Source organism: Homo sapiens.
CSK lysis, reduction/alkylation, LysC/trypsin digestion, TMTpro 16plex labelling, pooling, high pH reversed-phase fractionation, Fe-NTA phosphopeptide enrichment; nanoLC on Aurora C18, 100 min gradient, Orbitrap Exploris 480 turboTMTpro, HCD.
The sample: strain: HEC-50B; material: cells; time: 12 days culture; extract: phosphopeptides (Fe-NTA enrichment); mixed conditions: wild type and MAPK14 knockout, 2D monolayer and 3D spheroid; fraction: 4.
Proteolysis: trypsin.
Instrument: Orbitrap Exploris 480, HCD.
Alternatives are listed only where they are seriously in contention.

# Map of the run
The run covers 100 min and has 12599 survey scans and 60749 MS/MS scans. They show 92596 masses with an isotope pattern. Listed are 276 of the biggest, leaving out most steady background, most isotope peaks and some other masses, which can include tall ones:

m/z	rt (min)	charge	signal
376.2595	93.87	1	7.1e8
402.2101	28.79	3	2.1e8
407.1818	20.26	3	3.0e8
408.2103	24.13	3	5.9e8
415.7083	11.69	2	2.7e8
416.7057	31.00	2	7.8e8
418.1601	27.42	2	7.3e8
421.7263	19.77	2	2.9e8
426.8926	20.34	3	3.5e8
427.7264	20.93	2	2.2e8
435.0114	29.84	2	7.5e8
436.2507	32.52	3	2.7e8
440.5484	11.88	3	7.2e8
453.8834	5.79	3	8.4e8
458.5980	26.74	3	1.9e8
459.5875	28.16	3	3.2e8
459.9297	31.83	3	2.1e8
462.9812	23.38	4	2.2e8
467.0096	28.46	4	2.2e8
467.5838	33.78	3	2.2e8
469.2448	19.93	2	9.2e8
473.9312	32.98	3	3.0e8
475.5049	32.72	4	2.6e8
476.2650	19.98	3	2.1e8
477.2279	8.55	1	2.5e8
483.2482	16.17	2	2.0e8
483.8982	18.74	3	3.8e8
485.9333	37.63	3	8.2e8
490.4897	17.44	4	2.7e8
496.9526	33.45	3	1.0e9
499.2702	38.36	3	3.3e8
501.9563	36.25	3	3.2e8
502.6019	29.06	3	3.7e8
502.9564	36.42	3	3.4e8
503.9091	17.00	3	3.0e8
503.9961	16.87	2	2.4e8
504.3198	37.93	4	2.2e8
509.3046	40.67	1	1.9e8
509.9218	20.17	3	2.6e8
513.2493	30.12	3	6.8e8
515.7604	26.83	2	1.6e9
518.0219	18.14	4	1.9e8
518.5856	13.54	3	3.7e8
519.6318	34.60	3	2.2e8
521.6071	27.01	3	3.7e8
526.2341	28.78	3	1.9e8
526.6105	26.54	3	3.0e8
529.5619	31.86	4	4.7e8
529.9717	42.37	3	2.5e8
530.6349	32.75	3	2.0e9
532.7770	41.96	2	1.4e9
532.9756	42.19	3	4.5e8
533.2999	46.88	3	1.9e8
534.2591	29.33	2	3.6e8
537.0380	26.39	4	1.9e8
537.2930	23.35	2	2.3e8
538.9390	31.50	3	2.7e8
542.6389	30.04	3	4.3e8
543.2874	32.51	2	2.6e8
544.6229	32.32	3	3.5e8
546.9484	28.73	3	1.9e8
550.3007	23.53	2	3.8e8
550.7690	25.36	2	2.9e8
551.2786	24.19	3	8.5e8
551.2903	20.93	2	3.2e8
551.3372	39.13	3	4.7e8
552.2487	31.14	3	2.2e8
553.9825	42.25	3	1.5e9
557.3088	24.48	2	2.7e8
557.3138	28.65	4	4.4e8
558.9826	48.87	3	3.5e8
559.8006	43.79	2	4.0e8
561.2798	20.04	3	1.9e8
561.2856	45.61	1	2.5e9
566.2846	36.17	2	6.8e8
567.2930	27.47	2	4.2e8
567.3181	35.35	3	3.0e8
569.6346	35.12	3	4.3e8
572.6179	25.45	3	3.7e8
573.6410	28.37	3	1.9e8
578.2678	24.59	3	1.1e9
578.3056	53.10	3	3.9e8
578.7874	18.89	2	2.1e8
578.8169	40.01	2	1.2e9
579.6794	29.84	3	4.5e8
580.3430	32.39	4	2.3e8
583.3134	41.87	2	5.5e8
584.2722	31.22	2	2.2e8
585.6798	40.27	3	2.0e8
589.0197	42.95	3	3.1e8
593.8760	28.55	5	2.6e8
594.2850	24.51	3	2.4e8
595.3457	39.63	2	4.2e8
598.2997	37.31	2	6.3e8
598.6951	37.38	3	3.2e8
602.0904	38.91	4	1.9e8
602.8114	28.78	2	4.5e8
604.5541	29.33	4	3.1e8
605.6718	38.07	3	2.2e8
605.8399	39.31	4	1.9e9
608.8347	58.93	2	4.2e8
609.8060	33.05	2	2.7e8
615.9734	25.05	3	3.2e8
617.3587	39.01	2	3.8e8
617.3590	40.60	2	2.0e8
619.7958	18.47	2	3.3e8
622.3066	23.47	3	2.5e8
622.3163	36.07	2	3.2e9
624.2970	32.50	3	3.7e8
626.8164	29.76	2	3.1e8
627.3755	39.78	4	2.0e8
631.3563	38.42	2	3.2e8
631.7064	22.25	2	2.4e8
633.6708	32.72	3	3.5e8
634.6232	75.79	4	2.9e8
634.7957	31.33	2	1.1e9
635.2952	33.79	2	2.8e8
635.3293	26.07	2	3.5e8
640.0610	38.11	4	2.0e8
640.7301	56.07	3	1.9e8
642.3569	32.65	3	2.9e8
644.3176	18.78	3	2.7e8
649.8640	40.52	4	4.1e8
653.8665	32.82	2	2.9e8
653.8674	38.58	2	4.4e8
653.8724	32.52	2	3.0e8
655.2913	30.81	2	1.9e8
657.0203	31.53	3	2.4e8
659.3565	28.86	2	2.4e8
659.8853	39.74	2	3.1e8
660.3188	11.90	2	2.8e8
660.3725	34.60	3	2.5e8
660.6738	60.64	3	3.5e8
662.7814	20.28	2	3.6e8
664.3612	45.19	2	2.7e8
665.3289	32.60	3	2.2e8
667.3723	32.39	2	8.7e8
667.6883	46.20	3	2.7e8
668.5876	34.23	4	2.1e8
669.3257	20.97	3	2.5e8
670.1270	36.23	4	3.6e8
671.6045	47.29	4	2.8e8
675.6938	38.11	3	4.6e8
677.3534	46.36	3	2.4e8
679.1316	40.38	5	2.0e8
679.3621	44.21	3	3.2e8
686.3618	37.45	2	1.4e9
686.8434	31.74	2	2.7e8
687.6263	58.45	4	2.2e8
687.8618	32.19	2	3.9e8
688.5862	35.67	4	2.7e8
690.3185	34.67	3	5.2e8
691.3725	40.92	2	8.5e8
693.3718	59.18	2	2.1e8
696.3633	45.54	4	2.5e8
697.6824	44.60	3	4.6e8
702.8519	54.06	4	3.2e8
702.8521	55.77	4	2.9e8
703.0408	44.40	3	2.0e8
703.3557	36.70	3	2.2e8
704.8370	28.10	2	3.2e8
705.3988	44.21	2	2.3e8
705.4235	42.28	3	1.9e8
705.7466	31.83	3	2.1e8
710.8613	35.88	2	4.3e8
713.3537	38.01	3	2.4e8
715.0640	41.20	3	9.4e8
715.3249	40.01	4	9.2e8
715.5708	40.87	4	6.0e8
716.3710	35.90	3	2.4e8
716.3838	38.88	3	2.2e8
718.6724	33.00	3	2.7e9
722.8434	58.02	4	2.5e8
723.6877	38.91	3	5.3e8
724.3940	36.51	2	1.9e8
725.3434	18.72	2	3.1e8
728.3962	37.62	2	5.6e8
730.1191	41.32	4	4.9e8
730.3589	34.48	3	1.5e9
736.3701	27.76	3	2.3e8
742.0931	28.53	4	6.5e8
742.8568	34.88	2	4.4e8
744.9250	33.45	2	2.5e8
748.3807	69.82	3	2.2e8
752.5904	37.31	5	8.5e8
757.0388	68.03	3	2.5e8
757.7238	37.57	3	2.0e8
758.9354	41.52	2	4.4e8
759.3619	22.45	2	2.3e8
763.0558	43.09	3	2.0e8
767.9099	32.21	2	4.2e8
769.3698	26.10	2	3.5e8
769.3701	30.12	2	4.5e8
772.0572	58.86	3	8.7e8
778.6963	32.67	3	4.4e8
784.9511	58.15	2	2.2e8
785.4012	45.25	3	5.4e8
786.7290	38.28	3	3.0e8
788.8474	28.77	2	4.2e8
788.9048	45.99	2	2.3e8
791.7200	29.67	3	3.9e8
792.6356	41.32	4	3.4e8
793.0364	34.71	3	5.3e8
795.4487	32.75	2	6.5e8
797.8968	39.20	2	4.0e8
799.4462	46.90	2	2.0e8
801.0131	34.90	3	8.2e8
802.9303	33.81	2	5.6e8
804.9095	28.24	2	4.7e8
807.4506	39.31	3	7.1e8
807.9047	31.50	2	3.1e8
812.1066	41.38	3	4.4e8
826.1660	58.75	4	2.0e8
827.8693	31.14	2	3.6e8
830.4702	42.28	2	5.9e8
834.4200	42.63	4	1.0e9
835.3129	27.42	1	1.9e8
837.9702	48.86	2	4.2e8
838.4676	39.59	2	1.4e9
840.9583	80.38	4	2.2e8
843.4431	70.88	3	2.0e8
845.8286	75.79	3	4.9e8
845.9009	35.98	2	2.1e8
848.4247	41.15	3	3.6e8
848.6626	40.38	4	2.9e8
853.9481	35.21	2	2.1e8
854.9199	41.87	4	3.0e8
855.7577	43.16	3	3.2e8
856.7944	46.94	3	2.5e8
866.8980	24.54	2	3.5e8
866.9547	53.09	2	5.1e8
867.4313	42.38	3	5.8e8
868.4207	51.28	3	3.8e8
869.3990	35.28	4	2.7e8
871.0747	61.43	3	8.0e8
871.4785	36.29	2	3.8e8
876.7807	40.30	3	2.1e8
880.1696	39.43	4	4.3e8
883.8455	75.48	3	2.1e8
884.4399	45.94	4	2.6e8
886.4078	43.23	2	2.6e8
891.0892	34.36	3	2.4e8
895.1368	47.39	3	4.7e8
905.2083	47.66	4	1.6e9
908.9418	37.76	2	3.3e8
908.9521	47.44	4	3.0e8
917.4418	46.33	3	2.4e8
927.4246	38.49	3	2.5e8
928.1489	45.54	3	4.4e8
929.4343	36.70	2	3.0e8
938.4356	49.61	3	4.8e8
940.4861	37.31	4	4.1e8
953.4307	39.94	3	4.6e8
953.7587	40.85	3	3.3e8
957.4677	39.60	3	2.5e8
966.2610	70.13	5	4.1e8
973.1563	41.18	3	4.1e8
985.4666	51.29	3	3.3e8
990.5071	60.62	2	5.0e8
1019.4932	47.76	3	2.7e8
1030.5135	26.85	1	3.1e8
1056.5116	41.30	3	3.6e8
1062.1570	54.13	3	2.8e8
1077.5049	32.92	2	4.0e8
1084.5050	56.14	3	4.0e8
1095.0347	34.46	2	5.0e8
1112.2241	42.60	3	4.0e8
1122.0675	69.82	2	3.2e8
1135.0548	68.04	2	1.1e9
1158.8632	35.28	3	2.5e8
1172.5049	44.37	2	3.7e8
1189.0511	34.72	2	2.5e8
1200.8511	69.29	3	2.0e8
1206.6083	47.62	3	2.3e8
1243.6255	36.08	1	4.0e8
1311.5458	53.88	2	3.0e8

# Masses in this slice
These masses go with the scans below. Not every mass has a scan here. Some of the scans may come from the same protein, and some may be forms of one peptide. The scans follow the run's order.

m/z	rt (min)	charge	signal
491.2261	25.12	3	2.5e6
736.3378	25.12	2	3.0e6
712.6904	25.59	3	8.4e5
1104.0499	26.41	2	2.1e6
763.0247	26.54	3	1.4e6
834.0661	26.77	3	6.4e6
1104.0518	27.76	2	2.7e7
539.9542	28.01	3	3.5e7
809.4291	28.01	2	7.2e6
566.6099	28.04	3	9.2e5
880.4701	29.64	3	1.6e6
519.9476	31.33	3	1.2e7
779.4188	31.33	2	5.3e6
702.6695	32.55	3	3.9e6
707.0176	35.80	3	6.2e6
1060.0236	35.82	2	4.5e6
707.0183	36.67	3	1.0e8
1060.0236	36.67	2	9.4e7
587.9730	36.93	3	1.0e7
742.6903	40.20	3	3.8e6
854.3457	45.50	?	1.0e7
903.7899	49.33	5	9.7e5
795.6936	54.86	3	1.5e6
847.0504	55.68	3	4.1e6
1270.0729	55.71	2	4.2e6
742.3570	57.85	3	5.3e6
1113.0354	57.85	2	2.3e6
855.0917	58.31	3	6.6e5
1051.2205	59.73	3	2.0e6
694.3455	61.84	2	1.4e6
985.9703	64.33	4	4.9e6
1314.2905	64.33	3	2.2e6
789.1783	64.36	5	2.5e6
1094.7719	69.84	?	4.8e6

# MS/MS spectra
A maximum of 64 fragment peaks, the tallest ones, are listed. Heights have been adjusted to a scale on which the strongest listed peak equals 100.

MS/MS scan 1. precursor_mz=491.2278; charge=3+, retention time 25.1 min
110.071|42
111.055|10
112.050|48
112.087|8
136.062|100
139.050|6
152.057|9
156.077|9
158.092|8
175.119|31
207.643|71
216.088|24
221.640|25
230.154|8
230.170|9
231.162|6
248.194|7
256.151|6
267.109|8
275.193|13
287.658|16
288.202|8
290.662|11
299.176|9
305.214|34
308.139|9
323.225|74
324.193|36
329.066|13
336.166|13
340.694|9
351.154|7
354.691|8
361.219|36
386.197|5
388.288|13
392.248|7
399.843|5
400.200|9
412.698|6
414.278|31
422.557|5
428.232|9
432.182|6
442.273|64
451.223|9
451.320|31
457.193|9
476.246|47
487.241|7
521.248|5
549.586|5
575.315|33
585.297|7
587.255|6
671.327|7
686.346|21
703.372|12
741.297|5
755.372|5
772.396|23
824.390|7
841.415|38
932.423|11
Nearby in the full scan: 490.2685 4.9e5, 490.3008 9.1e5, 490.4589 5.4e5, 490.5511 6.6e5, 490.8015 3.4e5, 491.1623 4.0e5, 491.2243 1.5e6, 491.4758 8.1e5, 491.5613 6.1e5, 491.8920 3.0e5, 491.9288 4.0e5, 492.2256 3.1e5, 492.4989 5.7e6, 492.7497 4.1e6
Potential peptides:
- (tmtpro)-HC(cam)S(ph)QVDSVR (0.99)
From: Src substrate cortactin (CTTN, Q14247)
Matched peaks: y1 175.119, y3 361.219, y4 476.246, y5 575.315, y6 703.372, b1 442.273, b1^2+ 221.640, y1-17 158.092, y6-17 686.346, y7-98 772.396, y8-98 932.423, b3-98 671.327, b3-98^2+ 336.166, a1 414.278, imm. H 110.071, imm. R-17 112.087, intact tag 305.214

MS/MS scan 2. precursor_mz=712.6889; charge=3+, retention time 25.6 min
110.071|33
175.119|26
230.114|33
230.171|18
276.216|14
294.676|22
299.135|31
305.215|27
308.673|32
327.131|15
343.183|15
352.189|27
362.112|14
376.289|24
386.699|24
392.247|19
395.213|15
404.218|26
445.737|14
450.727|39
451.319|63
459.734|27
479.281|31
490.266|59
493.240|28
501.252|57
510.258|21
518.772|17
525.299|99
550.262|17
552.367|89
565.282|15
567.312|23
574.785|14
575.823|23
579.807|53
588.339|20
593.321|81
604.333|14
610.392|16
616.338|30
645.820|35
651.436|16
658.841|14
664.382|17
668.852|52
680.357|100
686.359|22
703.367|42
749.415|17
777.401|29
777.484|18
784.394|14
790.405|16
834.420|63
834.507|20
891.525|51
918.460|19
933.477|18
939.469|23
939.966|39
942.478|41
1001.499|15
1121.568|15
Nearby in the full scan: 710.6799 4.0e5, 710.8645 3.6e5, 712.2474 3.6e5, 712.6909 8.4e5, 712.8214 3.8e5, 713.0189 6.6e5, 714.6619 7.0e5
Potential peptides:
- (tmtpro)-SSHSSQTQGGGS(ph)VTK(tmtpro) (0.99)
From: Prelamin-A/C (LMNA, P02545)
Matched peaks: y1 451.319, y2 552.367, y3 651.436, b1 392.247, b2 479.281, b3 616.338, b3^2+ 308.673, b4 703.367, b4^2+ 352.189, b5 790.405, b6 918.460, b6^2+ 459.734, b7^2+ 510.258, y5-98 777.484, y6-98 834.507, y7-98 891.525, b4-18^2+ 343.183, b5-18^2+ 386.699, b6-18^2+ 450.727, b7-18 1001.499, b7-18^2+ 501.252, b8-18^2+ 565.282, a3 588.339, imm. H 110.071, intact tag 305.215

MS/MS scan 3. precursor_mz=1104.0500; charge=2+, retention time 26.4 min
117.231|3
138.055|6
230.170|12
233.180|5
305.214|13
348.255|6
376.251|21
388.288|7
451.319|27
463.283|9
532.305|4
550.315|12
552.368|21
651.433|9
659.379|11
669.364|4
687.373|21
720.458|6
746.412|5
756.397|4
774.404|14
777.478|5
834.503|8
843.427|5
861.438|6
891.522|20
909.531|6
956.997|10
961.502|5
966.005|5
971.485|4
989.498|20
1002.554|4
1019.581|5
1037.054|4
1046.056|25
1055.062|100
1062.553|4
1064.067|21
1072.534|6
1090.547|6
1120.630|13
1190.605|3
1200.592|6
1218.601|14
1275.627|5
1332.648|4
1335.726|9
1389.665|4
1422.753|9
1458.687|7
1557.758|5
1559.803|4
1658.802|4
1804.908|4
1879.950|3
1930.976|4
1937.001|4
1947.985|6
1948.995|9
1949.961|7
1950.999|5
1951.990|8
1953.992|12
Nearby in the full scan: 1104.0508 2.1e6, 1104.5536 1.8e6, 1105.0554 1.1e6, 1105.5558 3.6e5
Compared with scan 2, this peptide measures about 71.04 Da heavier. Recurring here: that scan's y1, y2 and y3. Shifted by that mass: that scan's b1 to 463.283 (b2 here), b2 to 550.315 (b3 here), b3 to 687.373 (b4 here), b4 to 774.404 (b5 here), b5 to 861.438 (b6 here).
Potential peptides:
- (tmtpro)-ASSHSSQTQGGGS(ph)VTK(tmtpro) (0.99)
From: Prelamin-A/C (LMNA, P02545)
Matched peaks: y1 451.319, y2 552.368, y3 651.433, b1 376.251, b2 463.283, b3 550.315, b4 687.373, b5 774.404, b6 861.438, b7 989.498, b8 1090.547, b9 1218.601, b10 1275.627, b11 1332.648, b12 1389.665, y4-98 720.458, y5-98 777.478, y6-98 834.503, y7-98 891.522, y8-98 1019.581, y9-98 1120.630, y11-98 1335.726, y12-98 1422.753, y13-98 1559.803, b3-18 532.305, b4-18 669.364, b5-18 756.397, b6-18 843.427, b7-18 971.485, b8-18 1072.534, b9-18 1200.592, b13-98 1458.687, b14-98 1557.758, b15-98 1658.802, a1 348.255, a4 659.379, a5 746.412, a7 961.502, a8 1062.553, a9 1190.605, p-98^2+ 1055.062, intact tag 305.214

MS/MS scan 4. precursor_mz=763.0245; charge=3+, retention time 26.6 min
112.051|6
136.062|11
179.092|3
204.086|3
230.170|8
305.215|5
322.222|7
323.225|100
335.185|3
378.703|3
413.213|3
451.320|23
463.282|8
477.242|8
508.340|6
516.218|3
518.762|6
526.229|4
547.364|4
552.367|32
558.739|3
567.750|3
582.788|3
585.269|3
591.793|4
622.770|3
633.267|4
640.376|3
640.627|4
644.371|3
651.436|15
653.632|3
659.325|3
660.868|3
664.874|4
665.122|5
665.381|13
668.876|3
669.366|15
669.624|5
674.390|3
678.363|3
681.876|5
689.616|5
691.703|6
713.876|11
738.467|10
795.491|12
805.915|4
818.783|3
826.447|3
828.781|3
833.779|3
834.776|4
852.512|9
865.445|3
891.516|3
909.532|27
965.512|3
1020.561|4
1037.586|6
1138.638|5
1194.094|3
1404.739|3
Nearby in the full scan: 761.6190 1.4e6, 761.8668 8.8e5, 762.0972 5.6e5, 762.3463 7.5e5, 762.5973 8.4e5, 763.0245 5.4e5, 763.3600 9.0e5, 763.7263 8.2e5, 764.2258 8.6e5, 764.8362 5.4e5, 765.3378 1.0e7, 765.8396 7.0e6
Compared with scan 3, the neutral mass is about 79.97 Da heavier. Recurring here: scan 3's b2, y1, y2 and y3.
Potential peptides:
- (tmtpro)-ASS(ph)HSS(ph)QTQGGGSVTK(tmtpro) (0.60)
- (tmtpro)-ASS(ph)HS(ph)SQTQGGGSVTK(tmtpro) (0.25)
- (tmtpro)-ASSHS(ph)S(ph)QTQGGGSVTK(tmtpro) (0.15)
The doubt is over which residue is modified.
From: Prelamin-A/C (LMNA, P02545)
Matched peaks, assuming the first: y1 451.320, y2 552.367, y3 651.436, y4 738.467, y5 795.491, y6 852.512, y7 909.532, y8 1037.586, y9 1138.638, b2 463.282, y7-18 891.516, y8-17 1020.561, b4-98 669.366, b4-98^2+ 335.185, b5-98^2+ 378.703, b7-98^2+ 526.229, intact tag 305.215

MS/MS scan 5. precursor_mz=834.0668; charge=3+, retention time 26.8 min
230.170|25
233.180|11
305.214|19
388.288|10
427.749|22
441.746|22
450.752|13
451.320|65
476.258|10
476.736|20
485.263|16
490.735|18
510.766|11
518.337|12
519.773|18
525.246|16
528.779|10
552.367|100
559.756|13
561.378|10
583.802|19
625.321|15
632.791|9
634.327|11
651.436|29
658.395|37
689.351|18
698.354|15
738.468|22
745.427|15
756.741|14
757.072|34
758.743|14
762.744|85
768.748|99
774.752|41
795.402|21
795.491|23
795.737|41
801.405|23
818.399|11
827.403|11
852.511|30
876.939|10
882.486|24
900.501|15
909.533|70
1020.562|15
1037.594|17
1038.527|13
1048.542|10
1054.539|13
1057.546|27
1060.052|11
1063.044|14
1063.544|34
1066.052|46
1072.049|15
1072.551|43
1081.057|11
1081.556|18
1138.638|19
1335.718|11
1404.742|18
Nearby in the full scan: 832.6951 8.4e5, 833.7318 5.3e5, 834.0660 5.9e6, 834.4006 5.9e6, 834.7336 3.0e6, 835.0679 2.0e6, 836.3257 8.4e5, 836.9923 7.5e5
Potential peptides:
- (tmtpro)-GRAS(ph)SHSS(ph)QTQGGGSVTK(tmtpro) (0.30)
- (tmtpro)-GRAS(ph)SHS(ph)SQTQGGGSVTK(tmtpro) (0.25)
- (tmtpro)-GRASS(ph)HSS(ph)QTQGGGSVTK(tmtpro) (0.15)
- (tmtpro)-GRASS(ph)HS(ph)SQTQGGGSVTK(tmtpro) (0.15)
The doubt is over which residue is modified.
From: Prelamin-A/C (LMNA, P02545)
Matched peaks, assuming the first: y1 451.320, y2 552.367, y3 651.436, y4 738.468, y5 795.491, y6 852.511, y7 909.533, y8 1037.594, y9 1138.638, b2 518.337, b6^2+ 490.735, y8-17 1020.562, y11-98 1335.718, b4-98 658.395, b5-98 745.427, b6-98 882.486, b6-98^2+ 441.746, b7-98^2+ 485.263, b7-18^2+ 525.246, b9-98^2+ 632.791, a3 561.378, p-98^3+ 801.405, intact tag 305.214

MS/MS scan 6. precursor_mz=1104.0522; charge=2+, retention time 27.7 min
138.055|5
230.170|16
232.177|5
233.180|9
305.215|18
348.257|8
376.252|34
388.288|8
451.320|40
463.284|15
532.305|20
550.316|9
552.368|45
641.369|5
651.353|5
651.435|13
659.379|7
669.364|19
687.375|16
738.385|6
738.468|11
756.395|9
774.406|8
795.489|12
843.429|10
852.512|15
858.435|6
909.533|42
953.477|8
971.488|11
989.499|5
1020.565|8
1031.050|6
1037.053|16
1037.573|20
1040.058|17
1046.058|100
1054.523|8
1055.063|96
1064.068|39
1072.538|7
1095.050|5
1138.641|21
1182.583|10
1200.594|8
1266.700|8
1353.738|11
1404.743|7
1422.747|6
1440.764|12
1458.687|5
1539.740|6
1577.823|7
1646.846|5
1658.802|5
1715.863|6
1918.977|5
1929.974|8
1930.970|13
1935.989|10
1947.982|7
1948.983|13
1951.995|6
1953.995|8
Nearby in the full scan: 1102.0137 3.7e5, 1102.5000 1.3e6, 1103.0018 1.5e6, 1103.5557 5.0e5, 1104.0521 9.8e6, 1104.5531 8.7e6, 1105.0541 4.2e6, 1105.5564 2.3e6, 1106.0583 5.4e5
Same precursor as scan 3. A modification may sit on another residue here, which would move the fragments between the two sites. The peaks in common include scan 3's b1, b2, b3, b4, b5, y1, y2 and y3.
Potential peptides:
- (tmtpro)-ASSHSS(ph)QTQGGGSVTK(tmtpro) (0.75)
- (tmtpro)-ASSHS(ph)SQTQGGGSVTK(tmtpro) (0.20)
The doubt is over which residue is modified.
From: Prelamin-A/C (LMNA, P02545)
Matched peaks, assuming the first: y1 451.320, y2 552.368, y3 651.435, y4 738.468, y5 795.489, y6 852.512, y7 909.533, y9 1138.641, y10 1266.700, b1 376.252, b2 463.284, b3 550.316, b4 687.375, b5 774.406, y8-17 1020.565, y12-98 1422.747, y14-98 1646.846, b3-18 532.305, b4-18 669.364, b5-18 756.395, b6-98 843.429, b7-98 971.488, b8-98 1072.538, b9-98 1200.594, b13-98 1458.687, b15-98 1658.802, a1 348.257, a4 659.379, p-98^2+ 1055.063, p-18^2+ 1095.050, intact tag 305.215

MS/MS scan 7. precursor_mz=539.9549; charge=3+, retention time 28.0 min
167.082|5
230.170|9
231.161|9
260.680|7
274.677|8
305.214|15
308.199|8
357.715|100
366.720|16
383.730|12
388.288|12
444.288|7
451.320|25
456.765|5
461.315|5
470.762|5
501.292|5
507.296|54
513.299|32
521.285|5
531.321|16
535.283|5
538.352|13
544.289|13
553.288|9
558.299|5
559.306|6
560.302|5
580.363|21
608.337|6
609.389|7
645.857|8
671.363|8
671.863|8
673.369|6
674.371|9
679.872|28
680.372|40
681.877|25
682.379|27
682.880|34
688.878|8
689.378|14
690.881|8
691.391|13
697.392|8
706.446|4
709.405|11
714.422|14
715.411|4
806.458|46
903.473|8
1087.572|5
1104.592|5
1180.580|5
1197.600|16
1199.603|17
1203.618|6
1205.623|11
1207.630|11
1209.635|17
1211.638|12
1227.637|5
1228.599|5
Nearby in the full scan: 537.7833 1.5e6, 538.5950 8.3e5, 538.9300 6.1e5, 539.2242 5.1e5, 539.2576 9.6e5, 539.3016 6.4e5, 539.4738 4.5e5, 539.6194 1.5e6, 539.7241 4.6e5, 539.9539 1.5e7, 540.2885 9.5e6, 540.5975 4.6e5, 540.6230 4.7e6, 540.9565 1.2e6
Potential peptides:
- (tmtpro)-RSPS(ph)PEEK(tmtpro) (0.99)
From: DnaJ homolog subfamily B member 2 (DNAJB2, P25686)
Matched peaks: y1 451.320, y2 580.363, y3 709.405, y4 806.458, b1 461.315, b1^2+ 231.161, b2^2+ 274.677, y3-18 691.391, b2-17 531.321, b4-98 714.422, b4-98^2+ 357.715, b6-98^2+ 470.762, b7-98^2+ 535.283, p-98^3+ 507.296, intact tag 305.214

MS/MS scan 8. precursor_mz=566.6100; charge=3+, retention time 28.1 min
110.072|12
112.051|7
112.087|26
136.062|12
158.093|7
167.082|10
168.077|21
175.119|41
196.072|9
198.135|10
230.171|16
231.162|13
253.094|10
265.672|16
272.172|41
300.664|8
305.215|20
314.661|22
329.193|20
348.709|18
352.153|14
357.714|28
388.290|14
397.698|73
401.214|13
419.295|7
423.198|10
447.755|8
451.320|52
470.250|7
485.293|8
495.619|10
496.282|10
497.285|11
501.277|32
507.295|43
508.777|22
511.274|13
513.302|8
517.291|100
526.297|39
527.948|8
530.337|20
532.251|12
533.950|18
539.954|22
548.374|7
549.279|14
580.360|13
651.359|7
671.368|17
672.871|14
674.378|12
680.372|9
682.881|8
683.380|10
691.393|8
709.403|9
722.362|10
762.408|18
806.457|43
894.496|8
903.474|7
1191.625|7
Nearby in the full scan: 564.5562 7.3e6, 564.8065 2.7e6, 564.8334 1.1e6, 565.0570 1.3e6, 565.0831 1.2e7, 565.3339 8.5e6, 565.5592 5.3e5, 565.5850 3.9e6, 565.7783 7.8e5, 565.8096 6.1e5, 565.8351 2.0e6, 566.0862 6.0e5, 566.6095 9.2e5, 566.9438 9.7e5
Relative to scan 7, the neutral mass is about 79.97 Da heavier. Shared peaks include scan 7's b1^2+, y1, y2, y3 and y4. Shifted by that mass, divided by the ion's charge: that scan's b2^2+ to 314.661.
Potential peptides:
- (tmtpro)-RS(ph)PS(ph)PEEK(tmtpro) (0.99)
From: DnaJ homolog subfamily B member 2 (DNAJB2, P25686)
Matched peaks: y1 451.320, y2 580.360, y3 709.403, y4 806.457, b1^2+ 231.162, b2^2+ 314.661, y3-18 691.393, b2-98 530.337, b2-98^2+ 265.672, b4-98^2+ 397.698, p-98^3+ 533.950, imm. R-17 112.087, intact tag 305.215

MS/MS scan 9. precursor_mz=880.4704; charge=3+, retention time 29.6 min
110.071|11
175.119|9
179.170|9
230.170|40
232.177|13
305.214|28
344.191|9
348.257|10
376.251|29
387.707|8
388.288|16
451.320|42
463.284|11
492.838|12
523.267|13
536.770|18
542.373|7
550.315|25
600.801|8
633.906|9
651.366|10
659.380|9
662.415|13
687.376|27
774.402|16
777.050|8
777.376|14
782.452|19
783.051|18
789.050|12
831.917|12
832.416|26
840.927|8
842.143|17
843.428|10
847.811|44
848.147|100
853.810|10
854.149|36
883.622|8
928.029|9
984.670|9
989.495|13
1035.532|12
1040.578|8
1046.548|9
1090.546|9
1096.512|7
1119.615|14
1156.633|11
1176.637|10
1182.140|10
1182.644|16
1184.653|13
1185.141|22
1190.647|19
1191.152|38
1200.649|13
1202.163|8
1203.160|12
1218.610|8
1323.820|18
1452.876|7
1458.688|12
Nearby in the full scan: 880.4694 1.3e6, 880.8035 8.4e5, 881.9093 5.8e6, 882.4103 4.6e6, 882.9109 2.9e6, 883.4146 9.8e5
Compared with scan 3, this peptide measures about 432.30 Da heavier. Shared peaks include scan 3's b2, b3, b4, b5, b7, b8, b9 and y1. Moved by the same mass: that scan's y2 to 984.670 (y3 here).
Potential peptides:
- (tmtpro)-ASSHSSQTQGGGS(ph)VTK(tmtpro)K(tmtpro) (0.98)
From: Prelamin-A/C (LMNA, P02545)
Matched peaks: y1 451.320, y2 883.622, y3 984.670, y3^2+ 492.838, y4^2+ 542.373, b1 376.251, b2 463.284, b3 550.315, b4 687.376, b4^2+ 344.191, b5 774.402, b5^2+ 387.707, b7 989.495, b8 1090.546, b9 1218.610, y7-98^2+ 633.906, y8-98 1323.820, y8-98^2+ 662.415, y13-98^2+ 928.029, b6-18 843.428, b8-18^2+ 536.770, b9-18^2+ 600.801, b13-98 1458.688, a1 348.257, a4 659.380, p-98^3+ 847.811, imm. H 110.071, intact tag 305.214, p-98^3+ iso1 848.147

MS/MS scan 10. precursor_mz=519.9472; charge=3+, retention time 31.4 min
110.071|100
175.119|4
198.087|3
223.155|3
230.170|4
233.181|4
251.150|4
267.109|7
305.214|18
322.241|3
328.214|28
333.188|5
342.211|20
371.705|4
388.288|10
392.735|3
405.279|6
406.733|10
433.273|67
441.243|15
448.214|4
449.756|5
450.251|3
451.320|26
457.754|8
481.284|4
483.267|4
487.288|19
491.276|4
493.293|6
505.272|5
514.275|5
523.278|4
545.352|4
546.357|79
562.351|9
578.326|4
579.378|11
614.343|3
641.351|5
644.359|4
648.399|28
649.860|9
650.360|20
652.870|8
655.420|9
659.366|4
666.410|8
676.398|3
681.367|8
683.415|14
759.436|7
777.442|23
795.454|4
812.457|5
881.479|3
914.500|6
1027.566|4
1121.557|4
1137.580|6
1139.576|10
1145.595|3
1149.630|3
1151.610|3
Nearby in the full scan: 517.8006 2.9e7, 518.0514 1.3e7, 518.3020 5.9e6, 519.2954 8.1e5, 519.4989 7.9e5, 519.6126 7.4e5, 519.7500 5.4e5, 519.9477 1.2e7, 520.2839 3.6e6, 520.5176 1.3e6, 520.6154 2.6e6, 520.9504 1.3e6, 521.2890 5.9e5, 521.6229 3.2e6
Potential peptides:
- (tmtpro)-QLHES(ph)QK(tmtpro) (0.99)
From: Src substrate cortactin (CTTN, Q14247)
Matched peaks: y1 451.320, y2 579.378, b1 433.273, b2 546.357, b3 683.415, b3^2+ 342.211, b4 812.457, b4^2+ 406.733, y2-17 562.351, y3-98 648.399, y4-98 777.442, y5-98 914.500, y5-98^2+ 457.754, b5-98 881.479, b5-98^2+ 441.243, b6-98^2+ 505.272, a1 405.279, a3 655.420, p-98^3+ 487.288, p-17^3+ 514.275, int(LH-28) 223.155, int(LH) 251.150, int(HE) 267.109, imm. H 110.071, intact tag 305.214

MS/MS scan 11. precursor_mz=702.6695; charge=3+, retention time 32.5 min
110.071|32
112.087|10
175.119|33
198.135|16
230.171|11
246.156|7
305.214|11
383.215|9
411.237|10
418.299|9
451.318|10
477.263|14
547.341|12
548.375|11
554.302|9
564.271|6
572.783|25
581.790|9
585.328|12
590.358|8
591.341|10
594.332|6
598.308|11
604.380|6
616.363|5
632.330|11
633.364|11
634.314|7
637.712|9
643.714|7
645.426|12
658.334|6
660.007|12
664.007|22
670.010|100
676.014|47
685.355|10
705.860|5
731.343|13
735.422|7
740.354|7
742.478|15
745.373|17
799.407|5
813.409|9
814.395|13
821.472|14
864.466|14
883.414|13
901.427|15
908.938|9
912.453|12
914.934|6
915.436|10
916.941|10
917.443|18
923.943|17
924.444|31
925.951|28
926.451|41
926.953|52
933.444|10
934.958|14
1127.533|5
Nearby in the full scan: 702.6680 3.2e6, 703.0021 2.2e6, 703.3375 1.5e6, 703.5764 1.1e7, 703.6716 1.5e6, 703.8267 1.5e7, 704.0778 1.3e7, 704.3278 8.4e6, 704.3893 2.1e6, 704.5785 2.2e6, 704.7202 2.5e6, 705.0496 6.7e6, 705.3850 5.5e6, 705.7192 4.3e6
Potential peptides:
- (tmtpro)-LESTESRSS(ph)FSQHAR (0.90)
- (tmtpro)-LESTESRS(ph)SFSQHAR (0.05)
The doubt is over which residue is modified.
From: Prelamin-A/C (LMNA, P02545)
Matched peaks, assuming the first: y1 175.119, y2 246.156, y3 383.215, y5 598.308, y6 745.373, b1 418.299, b2 547.341, b4 735.422, b5 864.466, b7^2+ 554.302, y7-98 814.395, y8-98 901.427, y10-98^2+ 572.783, y13-98^2+ 731.343, b3-18 616.363, b9-98^2+ 632.330, b10-98^2+ 705.860, b12-98^2+ 813.409, p-98^3+ 670.010, imm. H 110.071, imm. R-17 112.087, intact tag 305.214

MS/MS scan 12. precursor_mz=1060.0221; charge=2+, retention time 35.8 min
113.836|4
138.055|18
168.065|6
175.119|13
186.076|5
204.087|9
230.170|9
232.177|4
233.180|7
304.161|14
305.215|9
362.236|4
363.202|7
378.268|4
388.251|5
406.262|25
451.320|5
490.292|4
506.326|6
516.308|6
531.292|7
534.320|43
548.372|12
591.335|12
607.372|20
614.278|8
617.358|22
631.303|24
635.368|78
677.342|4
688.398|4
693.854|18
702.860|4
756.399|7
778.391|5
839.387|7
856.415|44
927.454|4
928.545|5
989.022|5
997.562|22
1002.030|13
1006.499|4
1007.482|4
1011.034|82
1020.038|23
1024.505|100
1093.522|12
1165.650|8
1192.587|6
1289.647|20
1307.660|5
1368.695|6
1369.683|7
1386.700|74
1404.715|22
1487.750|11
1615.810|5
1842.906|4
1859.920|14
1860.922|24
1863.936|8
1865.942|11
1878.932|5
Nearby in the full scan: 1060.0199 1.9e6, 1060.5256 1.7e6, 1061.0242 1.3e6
Potential peptides:
- (tmtpro)-TQTPPVS(ph)PAPQPTEER (0.99)
From: Src substrate cortactin (CTTN, Q14247)
Matched peaks: y1 175.119, y2 304.161, y5 631.303, y7 856.415, y8 927.454, y9 1024.505, b1 406.262, b2 534.320, b3 635.368, b6 928.545, b8 1192.587, y5-17 614.278, y7-17 839.387, y9-18 1006.499, y9-17 1007.482, y10-98 1093.522, y12-98 1289.647, y13-98 1386.700, y13-98^2+ 693.854, y14-98 1487.750, y15-98 1615.810, b2-18 516.308, b3-18 617.358, b7-98 997.562, b9-98 1165.650, a1 378.268, a2 506.326, a3 607.372, p-98^2+ 1011.034, intact tag 305.215

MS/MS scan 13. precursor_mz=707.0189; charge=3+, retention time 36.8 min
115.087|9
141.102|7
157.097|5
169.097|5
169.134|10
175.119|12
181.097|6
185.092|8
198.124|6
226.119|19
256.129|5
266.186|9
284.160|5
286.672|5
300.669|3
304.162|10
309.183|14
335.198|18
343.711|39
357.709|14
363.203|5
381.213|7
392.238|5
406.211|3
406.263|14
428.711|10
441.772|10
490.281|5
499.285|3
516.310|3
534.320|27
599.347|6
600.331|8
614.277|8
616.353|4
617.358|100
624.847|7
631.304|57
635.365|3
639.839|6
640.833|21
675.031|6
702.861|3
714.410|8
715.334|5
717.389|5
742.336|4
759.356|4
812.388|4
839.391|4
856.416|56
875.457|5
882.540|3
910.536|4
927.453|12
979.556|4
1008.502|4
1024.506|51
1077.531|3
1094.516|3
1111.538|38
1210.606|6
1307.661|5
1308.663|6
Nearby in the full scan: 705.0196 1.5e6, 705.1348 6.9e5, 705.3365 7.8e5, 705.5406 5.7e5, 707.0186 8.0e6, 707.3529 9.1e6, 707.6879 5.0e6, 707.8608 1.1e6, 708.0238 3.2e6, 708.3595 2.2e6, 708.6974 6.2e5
Same neutral mass as scan 12, at another charge. A modification may sit on another residue here, which would move the fragments between the two sites. Recurring here: that scan's b1, b2, y1, y2, y5, y7, y8 and y9.
Potential peptides:
- (tmtpro)-TQT(ph)PPVSPAPQPTEER (0.99)
From: Src substrate cortactin (CTTN, Q14247)
Matched peaks: y1 175.119, y2 304.162, y5 631.304, y6 759.356, y7 856.416, y7^2+ 428.711, y8 927.453, y9 1024.506, y10 1111.538, y11 1210.606, y12 1307.661, y13^2+ 702.861, b1 406.263, b2 534.320, b3 715.334, b4 812.388, b6 1008.502, y5-17 614.277, y6-17 742.336, y7-17 839.391, y10-17 1094.516, b2-18 516.310, b3-98 617.358, b4-98 714.410, b6-98 910.536, b7-18 1077.531, int(PA-28) 141.102, int(SP-28) 157.097, int(PA) 169.097, int(SP) 185.092, int(PQ-28) 198.124, int(PQ) 226.119, int(SPA) 256.129, int(PVS) 284.160, int(PPVS) 381.213, y12 iso1 1308.663

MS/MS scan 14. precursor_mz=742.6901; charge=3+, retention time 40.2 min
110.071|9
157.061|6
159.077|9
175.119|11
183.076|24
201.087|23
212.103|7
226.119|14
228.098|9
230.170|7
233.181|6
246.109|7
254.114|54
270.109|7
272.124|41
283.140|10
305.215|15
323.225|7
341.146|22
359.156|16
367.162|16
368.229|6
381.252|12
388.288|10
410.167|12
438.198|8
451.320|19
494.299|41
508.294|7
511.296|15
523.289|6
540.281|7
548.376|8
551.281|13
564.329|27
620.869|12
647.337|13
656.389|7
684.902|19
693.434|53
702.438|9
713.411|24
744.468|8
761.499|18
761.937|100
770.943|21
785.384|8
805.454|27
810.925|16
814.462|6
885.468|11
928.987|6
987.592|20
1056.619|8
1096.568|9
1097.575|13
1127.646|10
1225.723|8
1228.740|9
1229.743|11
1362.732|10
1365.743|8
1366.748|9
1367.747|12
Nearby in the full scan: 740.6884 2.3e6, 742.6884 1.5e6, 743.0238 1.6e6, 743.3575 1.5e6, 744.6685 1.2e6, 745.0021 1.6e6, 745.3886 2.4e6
Potential peptides:
- (ac)-ASASC(cam)SPGGALAS(ph)PEPGRK(tmtpro) (0.99)
From: Putative phosphoserine phosphatase-like protein (PSPHP1, O15172)
Matched peaks: y1 451.320, y4 761.499, y4^2+ 381.252, y6 987.592, y6^2+ 494.299, y13^2+ 810.925, b2 201.087, b3 272.124, b4 359.156, y4-17 744.468, y7-98 1056.619, y8-98 1127.646, y8-98^2+ 564.329, y9-98^2+ 620.869, y10-98^2+ 656.389, y11-98^2+ 684.902, y12-98^2+ 713.411, y13-98^2+ 761.937, y14-98^2+ 805.454, y15-98^2+ 885.468, y16-98^2+ 928.987, b2-18 183.076, b3-18 254.114, b4-18 341.146, int(SA) 159.077, int(PGG) 212.103, int(SAS-18) 228.098, int(SAS) 246.109, int(PGGA) 283.140, intact tag 305.215

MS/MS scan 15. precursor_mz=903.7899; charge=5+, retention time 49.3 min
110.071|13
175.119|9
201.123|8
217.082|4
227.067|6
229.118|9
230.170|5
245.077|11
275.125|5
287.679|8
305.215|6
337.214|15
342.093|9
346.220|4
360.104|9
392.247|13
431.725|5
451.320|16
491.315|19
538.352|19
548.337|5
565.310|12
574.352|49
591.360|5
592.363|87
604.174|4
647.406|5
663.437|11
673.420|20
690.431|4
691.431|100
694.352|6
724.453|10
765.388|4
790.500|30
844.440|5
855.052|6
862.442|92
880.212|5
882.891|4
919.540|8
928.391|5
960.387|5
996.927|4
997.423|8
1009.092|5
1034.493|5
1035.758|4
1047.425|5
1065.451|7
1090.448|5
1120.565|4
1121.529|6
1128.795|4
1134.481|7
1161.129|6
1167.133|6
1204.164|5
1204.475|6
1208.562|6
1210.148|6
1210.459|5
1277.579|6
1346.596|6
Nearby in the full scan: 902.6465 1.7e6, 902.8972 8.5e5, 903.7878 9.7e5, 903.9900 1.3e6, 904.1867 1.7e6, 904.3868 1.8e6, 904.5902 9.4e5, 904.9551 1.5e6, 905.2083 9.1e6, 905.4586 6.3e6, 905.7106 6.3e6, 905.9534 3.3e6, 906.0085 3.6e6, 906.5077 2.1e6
Potential peptides:
- (tmtpro)-SVTVVEDDEDEDGDDLLHHHHGSHC(cam)S(ph)SSGDPAEYNLR (0.75)
- (tmtpro)-SVTVVEDDEDEDGDDLLHHHHGSHC(cam)SS(ph)SGDPAEYNLR (0.15)
- (tmtpro)-SVTVVEDDEDEDGDDLLHHHHGS(ph)HC(cam)SSSGDPAEYNLR (0.10)
The doubt is over which residue is modified.
From: Prelamin-A/C (LMNA, P02545)
Matched peaks, assuming the first: y1 175.119, y4 565.310, y5 694.352, y6 765.388, y7 862.442, y7^2+ 431.725, y9 1034.493, y10 1121.529, y11 1208.562, b1 392.247, b2 491.315, b3 592.363, b4 691.431, b5 790.500, b6 919.540, y7-18 844.440, y12-98 1277.579, y17-98^2+ 928.391, y18-98^2+ 996.927, y19-98^2+ 1065.451, b3-18 574.352, b4-18 673.420, a4 663.437, int(VT) 201.123, int(ED-28) 217.082, int(ED-18) 227.067, int(VE) 229.118, int(ED) 245.077, int(HH) 275.125, int(EDD-18) 342.093, int(EDD) 360.104, imm. H 110.071, intact tag 305.215, y18-98^2+ iso1 997.423

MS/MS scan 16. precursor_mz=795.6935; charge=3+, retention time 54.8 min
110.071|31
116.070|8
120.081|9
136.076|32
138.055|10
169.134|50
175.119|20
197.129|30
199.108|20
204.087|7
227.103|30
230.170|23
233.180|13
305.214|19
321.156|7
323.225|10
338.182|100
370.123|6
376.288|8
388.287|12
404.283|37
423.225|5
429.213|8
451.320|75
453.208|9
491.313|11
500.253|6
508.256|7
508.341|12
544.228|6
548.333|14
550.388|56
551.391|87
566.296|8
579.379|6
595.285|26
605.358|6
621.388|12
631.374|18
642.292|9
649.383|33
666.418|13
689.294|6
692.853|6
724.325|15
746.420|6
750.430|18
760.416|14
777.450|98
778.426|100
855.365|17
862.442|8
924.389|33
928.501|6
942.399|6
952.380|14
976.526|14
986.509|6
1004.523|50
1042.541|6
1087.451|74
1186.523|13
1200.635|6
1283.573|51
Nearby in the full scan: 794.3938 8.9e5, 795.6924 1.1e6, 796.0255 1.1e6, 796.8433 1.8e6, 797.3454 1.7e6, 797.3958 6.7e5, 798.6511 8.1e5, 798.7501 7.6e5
Potential peptides:
- (tmtpro)-VSGTEPEPVYS(ph)MEAADYR (0.99)
From: Src substrate cortactin (CTTN, Q14247)
Matched peaks: y1 175.119, y2 338.182, y3 453.208, y5 595.285, y6 724.325, y7 855.365, b1 404.283, b2 491.313, b3 548.333, b4 649.383, b5 778.426, b7 1004.523, b9 1200.635, y2-17 321.156, y8-98 924.389, y9-98 1087.451, y9-98^2+ 544.228, y10-98 1186.523, y11-98 1283.573, y11-98^2+ 642.292, y17-98^2+ 942.399, b4-18 631.374, b5-18 760.416, b7-18 986.509, a1 376.288, a4 621.388, a5 750.430, a7 976.526, int(PV-28) 169.134, int(PV) 197.129, int(EP-28) 199.108, int(EP) 227.103, int(PEPV) 423.225, imm. Y 136.076, intact tag 305.214

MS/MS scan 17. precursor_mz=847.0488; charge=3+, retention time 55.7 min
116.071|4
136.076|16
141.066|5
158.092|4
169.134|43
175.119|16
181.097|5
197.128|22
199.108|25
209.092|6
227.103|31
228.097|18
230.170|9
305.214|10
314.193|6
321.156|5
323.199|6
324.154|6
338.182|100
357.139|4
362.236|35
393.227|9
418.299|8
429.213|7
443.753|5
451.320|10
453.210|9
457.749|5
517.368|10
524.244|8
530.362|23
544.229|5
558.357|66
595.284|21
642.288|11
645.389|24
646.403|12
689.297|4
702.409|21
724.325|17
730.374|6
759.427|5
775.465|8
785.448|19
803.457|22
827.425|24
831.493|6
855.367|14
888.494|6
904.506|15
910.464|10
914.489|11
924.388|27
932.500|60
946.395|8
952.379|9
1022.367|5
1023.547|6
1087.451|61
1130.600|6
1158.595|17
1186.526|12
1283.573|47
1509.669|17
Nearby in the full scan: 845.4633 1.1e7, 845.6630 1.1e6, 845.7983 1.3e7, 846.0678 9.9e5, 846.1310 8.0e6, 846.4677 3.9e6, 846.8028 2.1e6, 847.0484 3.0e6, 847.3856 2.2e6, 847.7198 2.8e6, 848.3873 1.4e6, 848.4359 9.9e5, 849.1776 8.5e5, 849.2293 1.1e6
Compared with scan 16, this peptide measures about 154.07 Da heavier. The peaks in common include scan 16's y1, y2, y3, y5, y6 and y7. Shifted by that mass: scan 16's b1 to 558.357 (b3 here), b2 to 645.389 (b4 here), b3 to 702.409 (b5 here), b4 to 803.457 (b6 here), b5 to 932.500 (b7 here).
Potential peptides:
- (tmtpro)-GPVSGTEPEPVYS(ph)MEAADYR (0.99)
From: Src substrate cortactin (CTTN, Q14247)
Matched peaks: y1 175.119, y2 338.182, y3 453.210, y4 524.244, y5 595.284, y6 724.325, y7 855.367, y8 1022.367, b1 362.236, b3 558.357, b4 645.389, b5 702.409, b6 803.457, b7 932.500, b9 1158.595, y1-17 158.092, y2-17 321.156, y8-98 924.388, y9-98 1087.451, y9-98^2+ 544.229, y10-98 1186.526, y11-98 1283.573, y11-98^2+ 642.288, y13-98 1509.669, b6-18 785.448, b7-18 914.489, a3 530.362, a6 775.465, a7 904.506, a9 1130.600, int(PV-28) 169.134, int(PV) 197.128, int(EP-28) 199.108, int(EP-18) 209.092, int(EP) 227.103, int(PEP) 324.154, imm. Y 136.076, intact tag 305.214

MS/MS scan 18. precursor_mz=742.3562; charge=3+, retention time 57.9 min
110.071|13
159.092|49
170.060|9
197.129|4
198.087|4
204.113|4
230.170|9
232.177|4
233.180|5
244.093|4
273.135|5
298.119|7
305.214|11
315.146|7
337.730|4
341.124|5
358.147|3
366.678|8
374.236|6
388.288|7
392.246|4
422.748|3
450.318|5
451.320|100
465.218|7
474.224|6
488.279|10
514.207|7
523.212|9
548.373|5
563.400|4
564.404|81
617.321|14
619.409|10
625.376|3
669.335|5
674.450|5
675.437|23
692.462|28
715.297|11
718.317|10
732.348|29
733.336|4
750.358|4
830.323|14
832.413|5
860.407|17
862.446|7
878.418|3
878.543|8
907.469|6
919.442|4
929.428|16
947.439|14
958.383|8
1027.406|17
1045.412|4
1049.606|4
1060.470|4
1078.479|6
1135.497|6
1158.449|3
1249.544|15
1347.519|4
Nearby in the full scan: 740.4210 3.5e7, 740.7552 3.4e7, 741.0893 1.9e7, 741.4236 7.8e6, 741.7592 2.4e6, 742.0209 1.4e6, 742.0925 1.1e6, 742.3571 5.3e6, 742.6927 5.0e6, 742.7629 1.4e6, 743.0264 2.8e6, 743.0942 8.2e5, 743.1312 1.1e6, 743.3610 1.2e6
Potential peptides:
- (tmtpro)-S(ph)NEDQSMGNWQIK(tmtpro) (0.99)
From: Prelamin-A/C (LMNA, P02545)
Matched peaks: y1 451.320, y2 564.404, y3 692.462, y4 878.543, y6 1049.606, b3 715.297, b4 830.323, b5 958.383, b6 1045.412, b9 1347.519, y3-18 674.450, y3-17 675.437, b2-98 488.279, b3-98 617.321, b4-98 732.348, b5-98 860.407, b6-98 947.439, b6-18 1027.406, b7-98 1078.479, b7-18 1158.449, b8-98 1135.497, b9-98 1249.544, int(NE) 244.093, int(WQ) 315.146, imm. W 159.092, intact tag 305.214

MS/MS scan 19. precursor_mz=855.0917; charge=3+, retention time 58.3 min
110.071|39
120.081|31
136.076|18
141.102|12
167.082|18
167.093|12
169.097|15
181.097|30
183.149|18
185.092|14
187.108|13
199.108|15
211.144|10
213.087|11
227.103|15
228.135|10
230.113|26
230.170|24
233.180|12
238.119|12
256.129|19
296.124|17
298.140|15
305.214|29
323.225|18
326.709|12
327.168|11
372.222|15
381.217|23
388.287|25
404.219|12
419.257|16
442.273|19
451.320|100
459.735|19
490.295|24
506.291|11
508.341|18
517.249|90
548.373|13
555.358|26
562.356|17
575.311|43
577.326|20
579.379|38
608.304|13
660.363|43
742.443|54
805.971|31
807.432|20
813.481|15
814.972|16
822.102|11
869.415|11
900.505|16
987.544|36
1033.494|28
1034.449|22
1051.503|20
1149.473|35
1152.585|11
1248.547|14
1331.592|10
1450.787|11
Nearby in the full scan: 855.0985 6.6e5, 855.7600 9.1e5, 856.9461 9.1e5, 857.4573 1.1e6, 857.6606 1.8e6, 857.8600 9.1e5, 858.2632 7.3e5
Potential peptides:
- (tmtpro)-NAST(ph)FEDVTQVSSAYQK(tmtpro) (0.95)
- (tmtpro)-NAS(ph)TFEDVTQVSSAYQK(tmtpro) (0.05)
The doubt is over which residue is modified.
From: Src substrate cortactin (CTTN, Q14247)
Matched peaks, assuming the first: y1 451.320, y2 579.379, y3 742.443, y4 813.481, y5 900.505, y6 987.544, b1 419.257, b2 490.295, b3 577.326, b6 1034.449, b7 1149.473, b8 1248.547, y2-17 562.356, b4-98 660.363, b5-98 807.432, b7-98 1051.503, b9-18 1331.592, imm. F 120.081, imm. Y 136.076, intact tag 305.214

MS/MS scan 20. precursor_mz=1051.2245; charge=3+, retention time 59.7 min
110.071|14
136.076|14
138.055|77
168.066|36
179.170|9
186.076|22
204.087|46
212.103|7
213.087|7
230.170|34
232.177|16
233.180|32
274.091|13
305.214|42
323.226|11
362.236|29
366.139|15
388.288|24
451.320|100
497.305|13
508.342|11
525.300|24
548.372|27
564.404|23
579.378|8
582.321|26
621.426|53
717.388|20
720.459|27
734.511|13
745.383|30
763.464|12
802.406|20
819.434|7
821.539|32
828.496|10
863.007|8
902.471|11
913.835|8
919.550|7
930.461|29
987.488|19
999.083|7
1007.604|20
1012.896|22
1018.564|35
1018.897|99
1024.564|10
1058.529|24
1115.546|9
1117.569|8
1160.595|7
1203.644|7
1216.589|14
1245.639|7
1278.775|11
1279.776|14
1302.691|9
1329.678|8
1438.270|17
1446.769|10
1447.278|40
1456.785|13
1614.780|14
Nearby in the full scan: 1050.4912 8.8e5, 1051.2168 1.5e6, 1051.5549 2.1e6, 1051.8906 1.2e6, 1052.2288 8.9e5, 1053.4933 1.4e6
Potential peptides:
- (tmtpro)-GYGYGQGAGTLS(ph)TDK(tmtpro)GESLGIK(tmtpro) (0.90)
- (tmtpro)-GYGYGQGAGTLST(ph)DK(tmtpro)GESLGIK(tmtpro) (0.10)
The doubt is over which residue is modified.
From: Cysteine and glycine-rich protein 1 (CSRP1, P21291)
Matched peaks, assuming the first: y1 451.320, y2 564.404, y3 621.426, y4 734.511, y5 821.539, y7 1007.604, y8^2+ 720.459, y10^2+ 828.496, b1 362.236, b2 525.300, b3 582.321, b4 745.383, b5 802.406, b6 930.461, b7 987.488, b8 1058.529, b9 1115.546, b10 1216.589, b11 1329.678, y11-98^2+ 863.007, y12-98^2+ 919.550, b14-98 1614.780, b18-98^2+ 1160.595, b20-98^2+ 1245.639, a2 497.305, a4 717.388, a6 902.471, p-98^3+ 1018.564, imm. Y 136.076, intact tag 305.214, p-98^3+ iso1 1018.897

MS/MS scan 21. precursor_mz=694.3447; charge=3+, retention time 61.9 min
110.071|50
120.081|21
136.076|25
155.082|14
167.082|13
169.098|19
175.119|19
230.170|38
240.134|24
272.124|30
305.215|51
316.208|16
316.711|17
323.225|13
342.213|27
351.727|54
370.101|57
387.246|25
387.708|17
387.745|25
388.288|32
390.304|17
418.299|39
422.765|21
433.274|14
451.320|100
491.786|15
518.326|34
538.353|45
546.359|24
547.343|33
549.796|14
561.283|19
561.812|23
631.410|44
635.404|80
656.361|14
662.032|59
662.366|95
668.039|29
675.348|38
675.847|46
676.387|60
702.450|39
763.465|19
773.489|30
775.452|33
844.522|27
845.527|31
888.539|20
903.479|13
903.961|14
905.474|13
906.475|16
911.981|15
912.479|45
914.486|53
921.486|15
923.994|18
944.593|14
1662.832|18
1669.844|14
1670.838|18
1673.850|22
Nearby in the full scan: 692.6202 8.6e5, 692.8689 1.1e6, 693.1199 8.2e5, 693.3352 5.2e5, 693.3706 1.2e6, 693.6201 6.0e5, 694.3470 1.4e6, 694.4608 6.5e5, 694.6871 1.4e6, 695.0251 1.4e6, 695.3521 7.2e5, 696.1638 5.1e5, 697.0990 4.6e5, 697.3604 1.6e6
Potential peptides:
- (tmtpro)-AAALAAAVAQDPAASGAPS(ph)S (0.55)
- (tmtpro)-AAALAAAVAQDPAASGAPSS(ph) (0.30)
The doubt is over which residue is modified.
From: Large ribosomal subunit protein mL64 (GADD45GIP1, Q8TAE8)
Matched peaks, assuming the first: y3 370.101, b3 518.326, b4 631.410, b5 702.450, b6 773.489, b7 844.522, y3-98 272.124, intact tag 305.215

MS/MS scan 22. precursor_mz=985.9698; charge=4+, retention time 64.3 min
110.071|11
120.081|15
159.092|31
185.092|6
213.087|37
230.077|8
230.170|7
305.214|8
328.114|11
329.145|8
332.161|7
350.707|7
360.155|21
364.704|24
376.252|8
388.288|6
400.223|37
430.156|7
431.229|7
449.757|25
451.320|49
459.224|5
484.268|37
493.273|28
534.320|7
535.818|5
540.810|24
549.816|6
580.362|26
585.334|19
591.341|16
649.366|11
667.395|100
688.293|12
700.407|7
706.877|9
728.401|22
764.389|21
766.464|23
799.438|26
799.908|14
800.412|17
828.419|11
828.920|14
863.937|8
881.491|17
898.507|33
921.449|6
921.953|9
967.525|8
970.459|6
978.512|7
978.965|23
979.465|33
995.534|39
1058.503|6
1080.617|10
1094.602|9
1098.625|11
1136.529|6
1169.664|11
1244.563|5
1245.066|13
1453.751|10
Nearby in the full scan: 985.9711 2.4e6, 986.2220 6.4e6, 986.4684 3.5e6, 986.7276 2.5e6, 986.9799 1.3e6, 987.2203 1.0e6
Potential peptides:
- (tmtpro)-ASAGHAVSIAQDDAGADDWETDPDFVNDVSEK(tmtpro) (0.99)
From: Src substrate cortactin (CTTN, Q14247)
Matched peaks: y1 451.320, y2 580.362, y3 667.395, y4 766.464, y5 881.491, y6 995.534, y7 1094.602, y10 1453.751, b1 376.252, b3 534.320, b4 591.341, b5 728.401, b5^2+ 364.704, b6 799.438, b6^2+ 400.223, b7 898.507, b7^2+ 449.757, b8^2+ 493.273, b9 1098.625, b9^2+ 549.816, b10 1169.664, b10^2+ 585.334, b11^2+ 649.366, b12^2+ 706.877, b13^2+ 764.389, b14^2+ 799.908, b15^2+ 828.419, b16^2+ 863.937, b17^2+ 921.449, b18^2+ 978.965, b20^2+ 1136.529, b22^2+ 1244.563, y6-17 978.512, b8-18 967.525, b8-18^2+ 484.268, b9-18 1080.617, b9-18^2+ 540.810, b18-17^2+ 970.459, a5 700.407, int(DP-28) 185.092, int(DP) 213.087, int(ND) 230.077, int(DPD) 328.114, int(VND) 329.145, int(PDF) 360.155, int(AQDD) 430.156, int(PDFV) 459.224, int(PDFVND) 688.293, imm. H 110.071, imm. F 120.081, imm. W 159.092, intact tag 305.214, b14^2+ iso1 800.412, b15^2+ iso1 828.920, b17^2+ iso1 921.953, b18^2+ iso1 979.465, b22^2+ iso1 1245.066

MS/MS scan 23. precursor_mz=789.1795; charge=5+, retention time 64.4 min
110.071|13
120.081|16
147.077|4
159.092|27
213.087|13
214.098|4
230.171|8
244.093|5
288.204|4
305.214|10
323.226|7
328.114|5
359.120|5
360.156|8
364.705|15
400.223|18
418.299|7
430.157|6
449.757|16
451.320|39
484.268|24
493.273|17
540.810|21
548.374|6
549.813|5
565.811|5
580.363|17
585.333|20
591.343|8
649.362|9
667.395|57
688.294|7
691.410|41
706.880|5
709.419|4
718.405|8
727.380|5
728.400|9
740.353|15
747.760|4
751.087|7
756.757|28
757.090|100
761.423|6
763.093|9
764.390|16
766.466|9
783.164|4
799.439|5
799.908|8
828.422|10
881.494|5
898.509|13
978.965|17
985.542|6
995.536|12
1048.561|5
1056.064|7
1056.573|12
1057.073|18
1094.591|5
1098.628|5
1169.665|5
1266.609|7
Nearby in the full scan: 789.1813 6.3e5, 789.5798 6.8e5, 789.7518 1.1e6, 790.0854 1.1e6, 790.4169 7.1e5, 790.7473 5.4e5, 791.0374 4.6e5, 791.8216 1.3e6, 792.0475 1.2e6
Potential peptides:
- (tmtpro)-ASAGHAVSIAQDDAGADDWETDPDFVNDVSEK(tmtpro) selected as M+1 (0.99)
From: Src substrate cortactin (CTTN, Q14247)
Matched peaks: y1 451.320, y2 580.363, y3 667.395, y4 766.466, y5 881.494, y6 995.536, y7 1094.591, y10^2+ 727.380, b4 591.343, b5 728.400, b5^2+ 364.705, b6 799.439, b6^2+ 400.223, b7 898.509, b7^2+ 449.757, b8 985.542, b8^2+ 493.273, b9 1098.628, b9^2+ 549.813, b10 1169.665, b10^2+ 585.333, b11^2+ 649.362, b12^2+ 706.880, b13^2+ 764.390, b14^2+ 799.908, b15^2+ 828.422, b18^2+ 978.965, b8-18^2+ 484.268, b9-18^2+ 540.810, int(DP) 213.087, int(QD) 244.093, int(DPD) 328.114, int(QDD) 359.120, int(PDF) 360.156, int(AQDD) 430.157, int(PDFVND) 688.294, imm. H 110.071, imm. F 120.081, imm. W 159.092, intact tag 305.214

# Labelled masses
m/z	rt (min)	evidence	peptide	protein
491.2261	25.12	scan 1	(tmtpro)-HC(cam)S(ph)QVDSVR	CTTN
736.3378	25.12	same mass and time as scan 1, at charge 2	(tmtpro)-HC(cam)S(ph)QVDSVR	CTTN
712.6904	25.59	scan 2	(tmtpro)-SSHSSQTQGGGS(ph)VTK(tmtpro)	LMNA
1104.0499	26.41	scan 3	(tmtpro)-ASSHSSQTQGGGS(ph)VTK(tmtpro)	LMNA
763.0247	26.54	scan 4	(tmtpro)-ASS(ph)HSS(ph)QTQGGGSVTK(tmtpro) (site uncertain)	LMNA
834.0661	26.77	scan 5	(tmtpro)-GRAS(ph)SHSS(ph)QTQGGGSVTK(tmtpro) (site uncertain)	LMNA
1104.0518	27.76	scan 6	(tmtpro)-ASSHSS(ph)QTQGGGSVTK(tmtpro) (site uncertain)	LMNA
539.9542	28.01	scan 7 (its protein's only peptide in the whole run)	(tmtpro)-RSPS(ph)PEEK(tmtpro)	DNAJB2 (rests on one peptide)
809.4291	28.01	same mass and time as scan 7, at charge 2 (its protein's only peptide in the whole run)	(tmtpro)-RSPS(ph)PEEK(tmtpro)	DNAJB2 (rests on one peptide)
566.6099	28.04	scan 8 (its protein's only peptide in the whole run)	(tmtpro)-RS(ph)PS(ph)PEEK(tmtpro)	DNAJB2 (rests on one peptide)
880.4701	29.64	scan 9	(tmtpro)-ASSHSSQTQGGGS(ph)VTK(tmtpro)K(tmtpro)	LMNA
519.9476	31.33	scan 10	(tmtpro)-QLHES(ph)QK(tmtpro)	CTTN
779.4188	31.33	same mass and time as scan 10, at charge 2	(tmtpro)-QLHES(ph)QK(tmtpro)	CTTN
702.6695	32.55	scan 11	(tmtpro)-LESTESRSS(ph)FSQHAR (site uncertain)	LMNA
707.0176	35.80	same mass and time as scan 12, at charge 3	(tmtpro)-TQTPPVS(ph)PAPQPTEER	CTTN
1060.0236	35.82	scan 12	(tmtpro)-TQTPPVS(ph)PAPQPTEER	CTTN
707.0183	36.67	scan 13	(tmtpro)-TQT(ph)PPVSPAPQPTEER	CTTN
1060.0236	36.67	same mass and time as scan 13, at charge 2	(tmtpro)-TQT(ph)PPVSPAPQPTEER	CTTN
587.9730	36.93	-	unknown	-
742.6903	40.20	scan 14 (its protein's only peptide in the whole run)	(ac)-ASASC(cam)SPGGALAS(ph)PEPGRK(tmtpro)	PSPHP1 (rests on one peptide)
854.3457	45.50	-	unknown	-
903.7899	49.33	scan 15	(tmtpro)-SVTVVEDDEDEDGDDLLHHHHGSHC(cam)S(ph)SSGDPAEYNLR (site uncertain)	LMNA
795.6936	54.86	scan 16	(tmtpro)-VSGTEPEPVYS(ph)MEAADYR	CTTN
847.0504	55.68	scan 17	(tmtpro)-GPVSGTEPEPVYS(ph)MEAADYR	CTTN
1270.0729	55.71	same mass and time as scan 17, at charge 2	(tmtpro)-GPVSGTEPEPVYS(ph)MEAADYR	CTTN
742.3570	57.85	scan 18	(tmtpro)-S(ph)NEDQSMGNWQIK(tmtpro)	LMNA
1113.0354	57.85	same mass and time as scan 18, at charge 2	(tmtpro)-S(ph)NEDQSMGNWQIK(tmtpro)	LMNA
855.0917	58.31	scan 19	(tmtpro)-NAST(ph)FEDVTQVSSAYQK(tmtpro) (site uncertain)	CTTN
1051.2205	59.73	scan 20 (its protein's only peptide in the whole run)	(tmtpro)-GYGYGQGAGTLS(ph)TDK(tmtpro)GESLGIK(tmtpro) (site uncertain)	CSRP1 (rests on one peptide)
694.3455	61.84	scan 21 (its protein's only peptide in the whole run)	(tmtpro)-AAALAAAVAQDPAASGAPS(ph)S (site uncertain)	GADD45GIP1 (rests on one peptide)
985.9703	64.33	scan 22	(tmtpro)-ASAGHAVSIAQDDAGADDWETDPDFVNDVSEK(tmtpro)	CTTN
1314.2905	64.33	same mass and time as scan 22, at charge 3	(tmtpro)-ASAGHAVSIAQDDAGADDWETDPDFVNDVSEK(tmtpro)	CTTN
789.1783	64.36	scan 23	(tmtpro)-ASAGHAVSIAQDDAGADDWETDPDFVNDVSEK(tmtpro) selected as M+1	CTTN
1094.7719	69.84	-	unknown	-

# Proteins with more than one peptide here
- Scans 1, 10, 12, 13, 16, 17, 19, 22 and 23: 7 peptides of Src substrate cortactin (CTTN, Q14247). These scans cover residues 4-35, 111-119, 257-263, 320-336, 399-414 and 435-454 of its 550 residues.
- Scans 2, 3, 4, 5, 6, 9, 11, 15 and 18: 7 peptides of Prelamin-A/C (LMNA, P02545). These scans cover residues 400-418, 421-435, 458-470 and 546-582 of its 664 residues.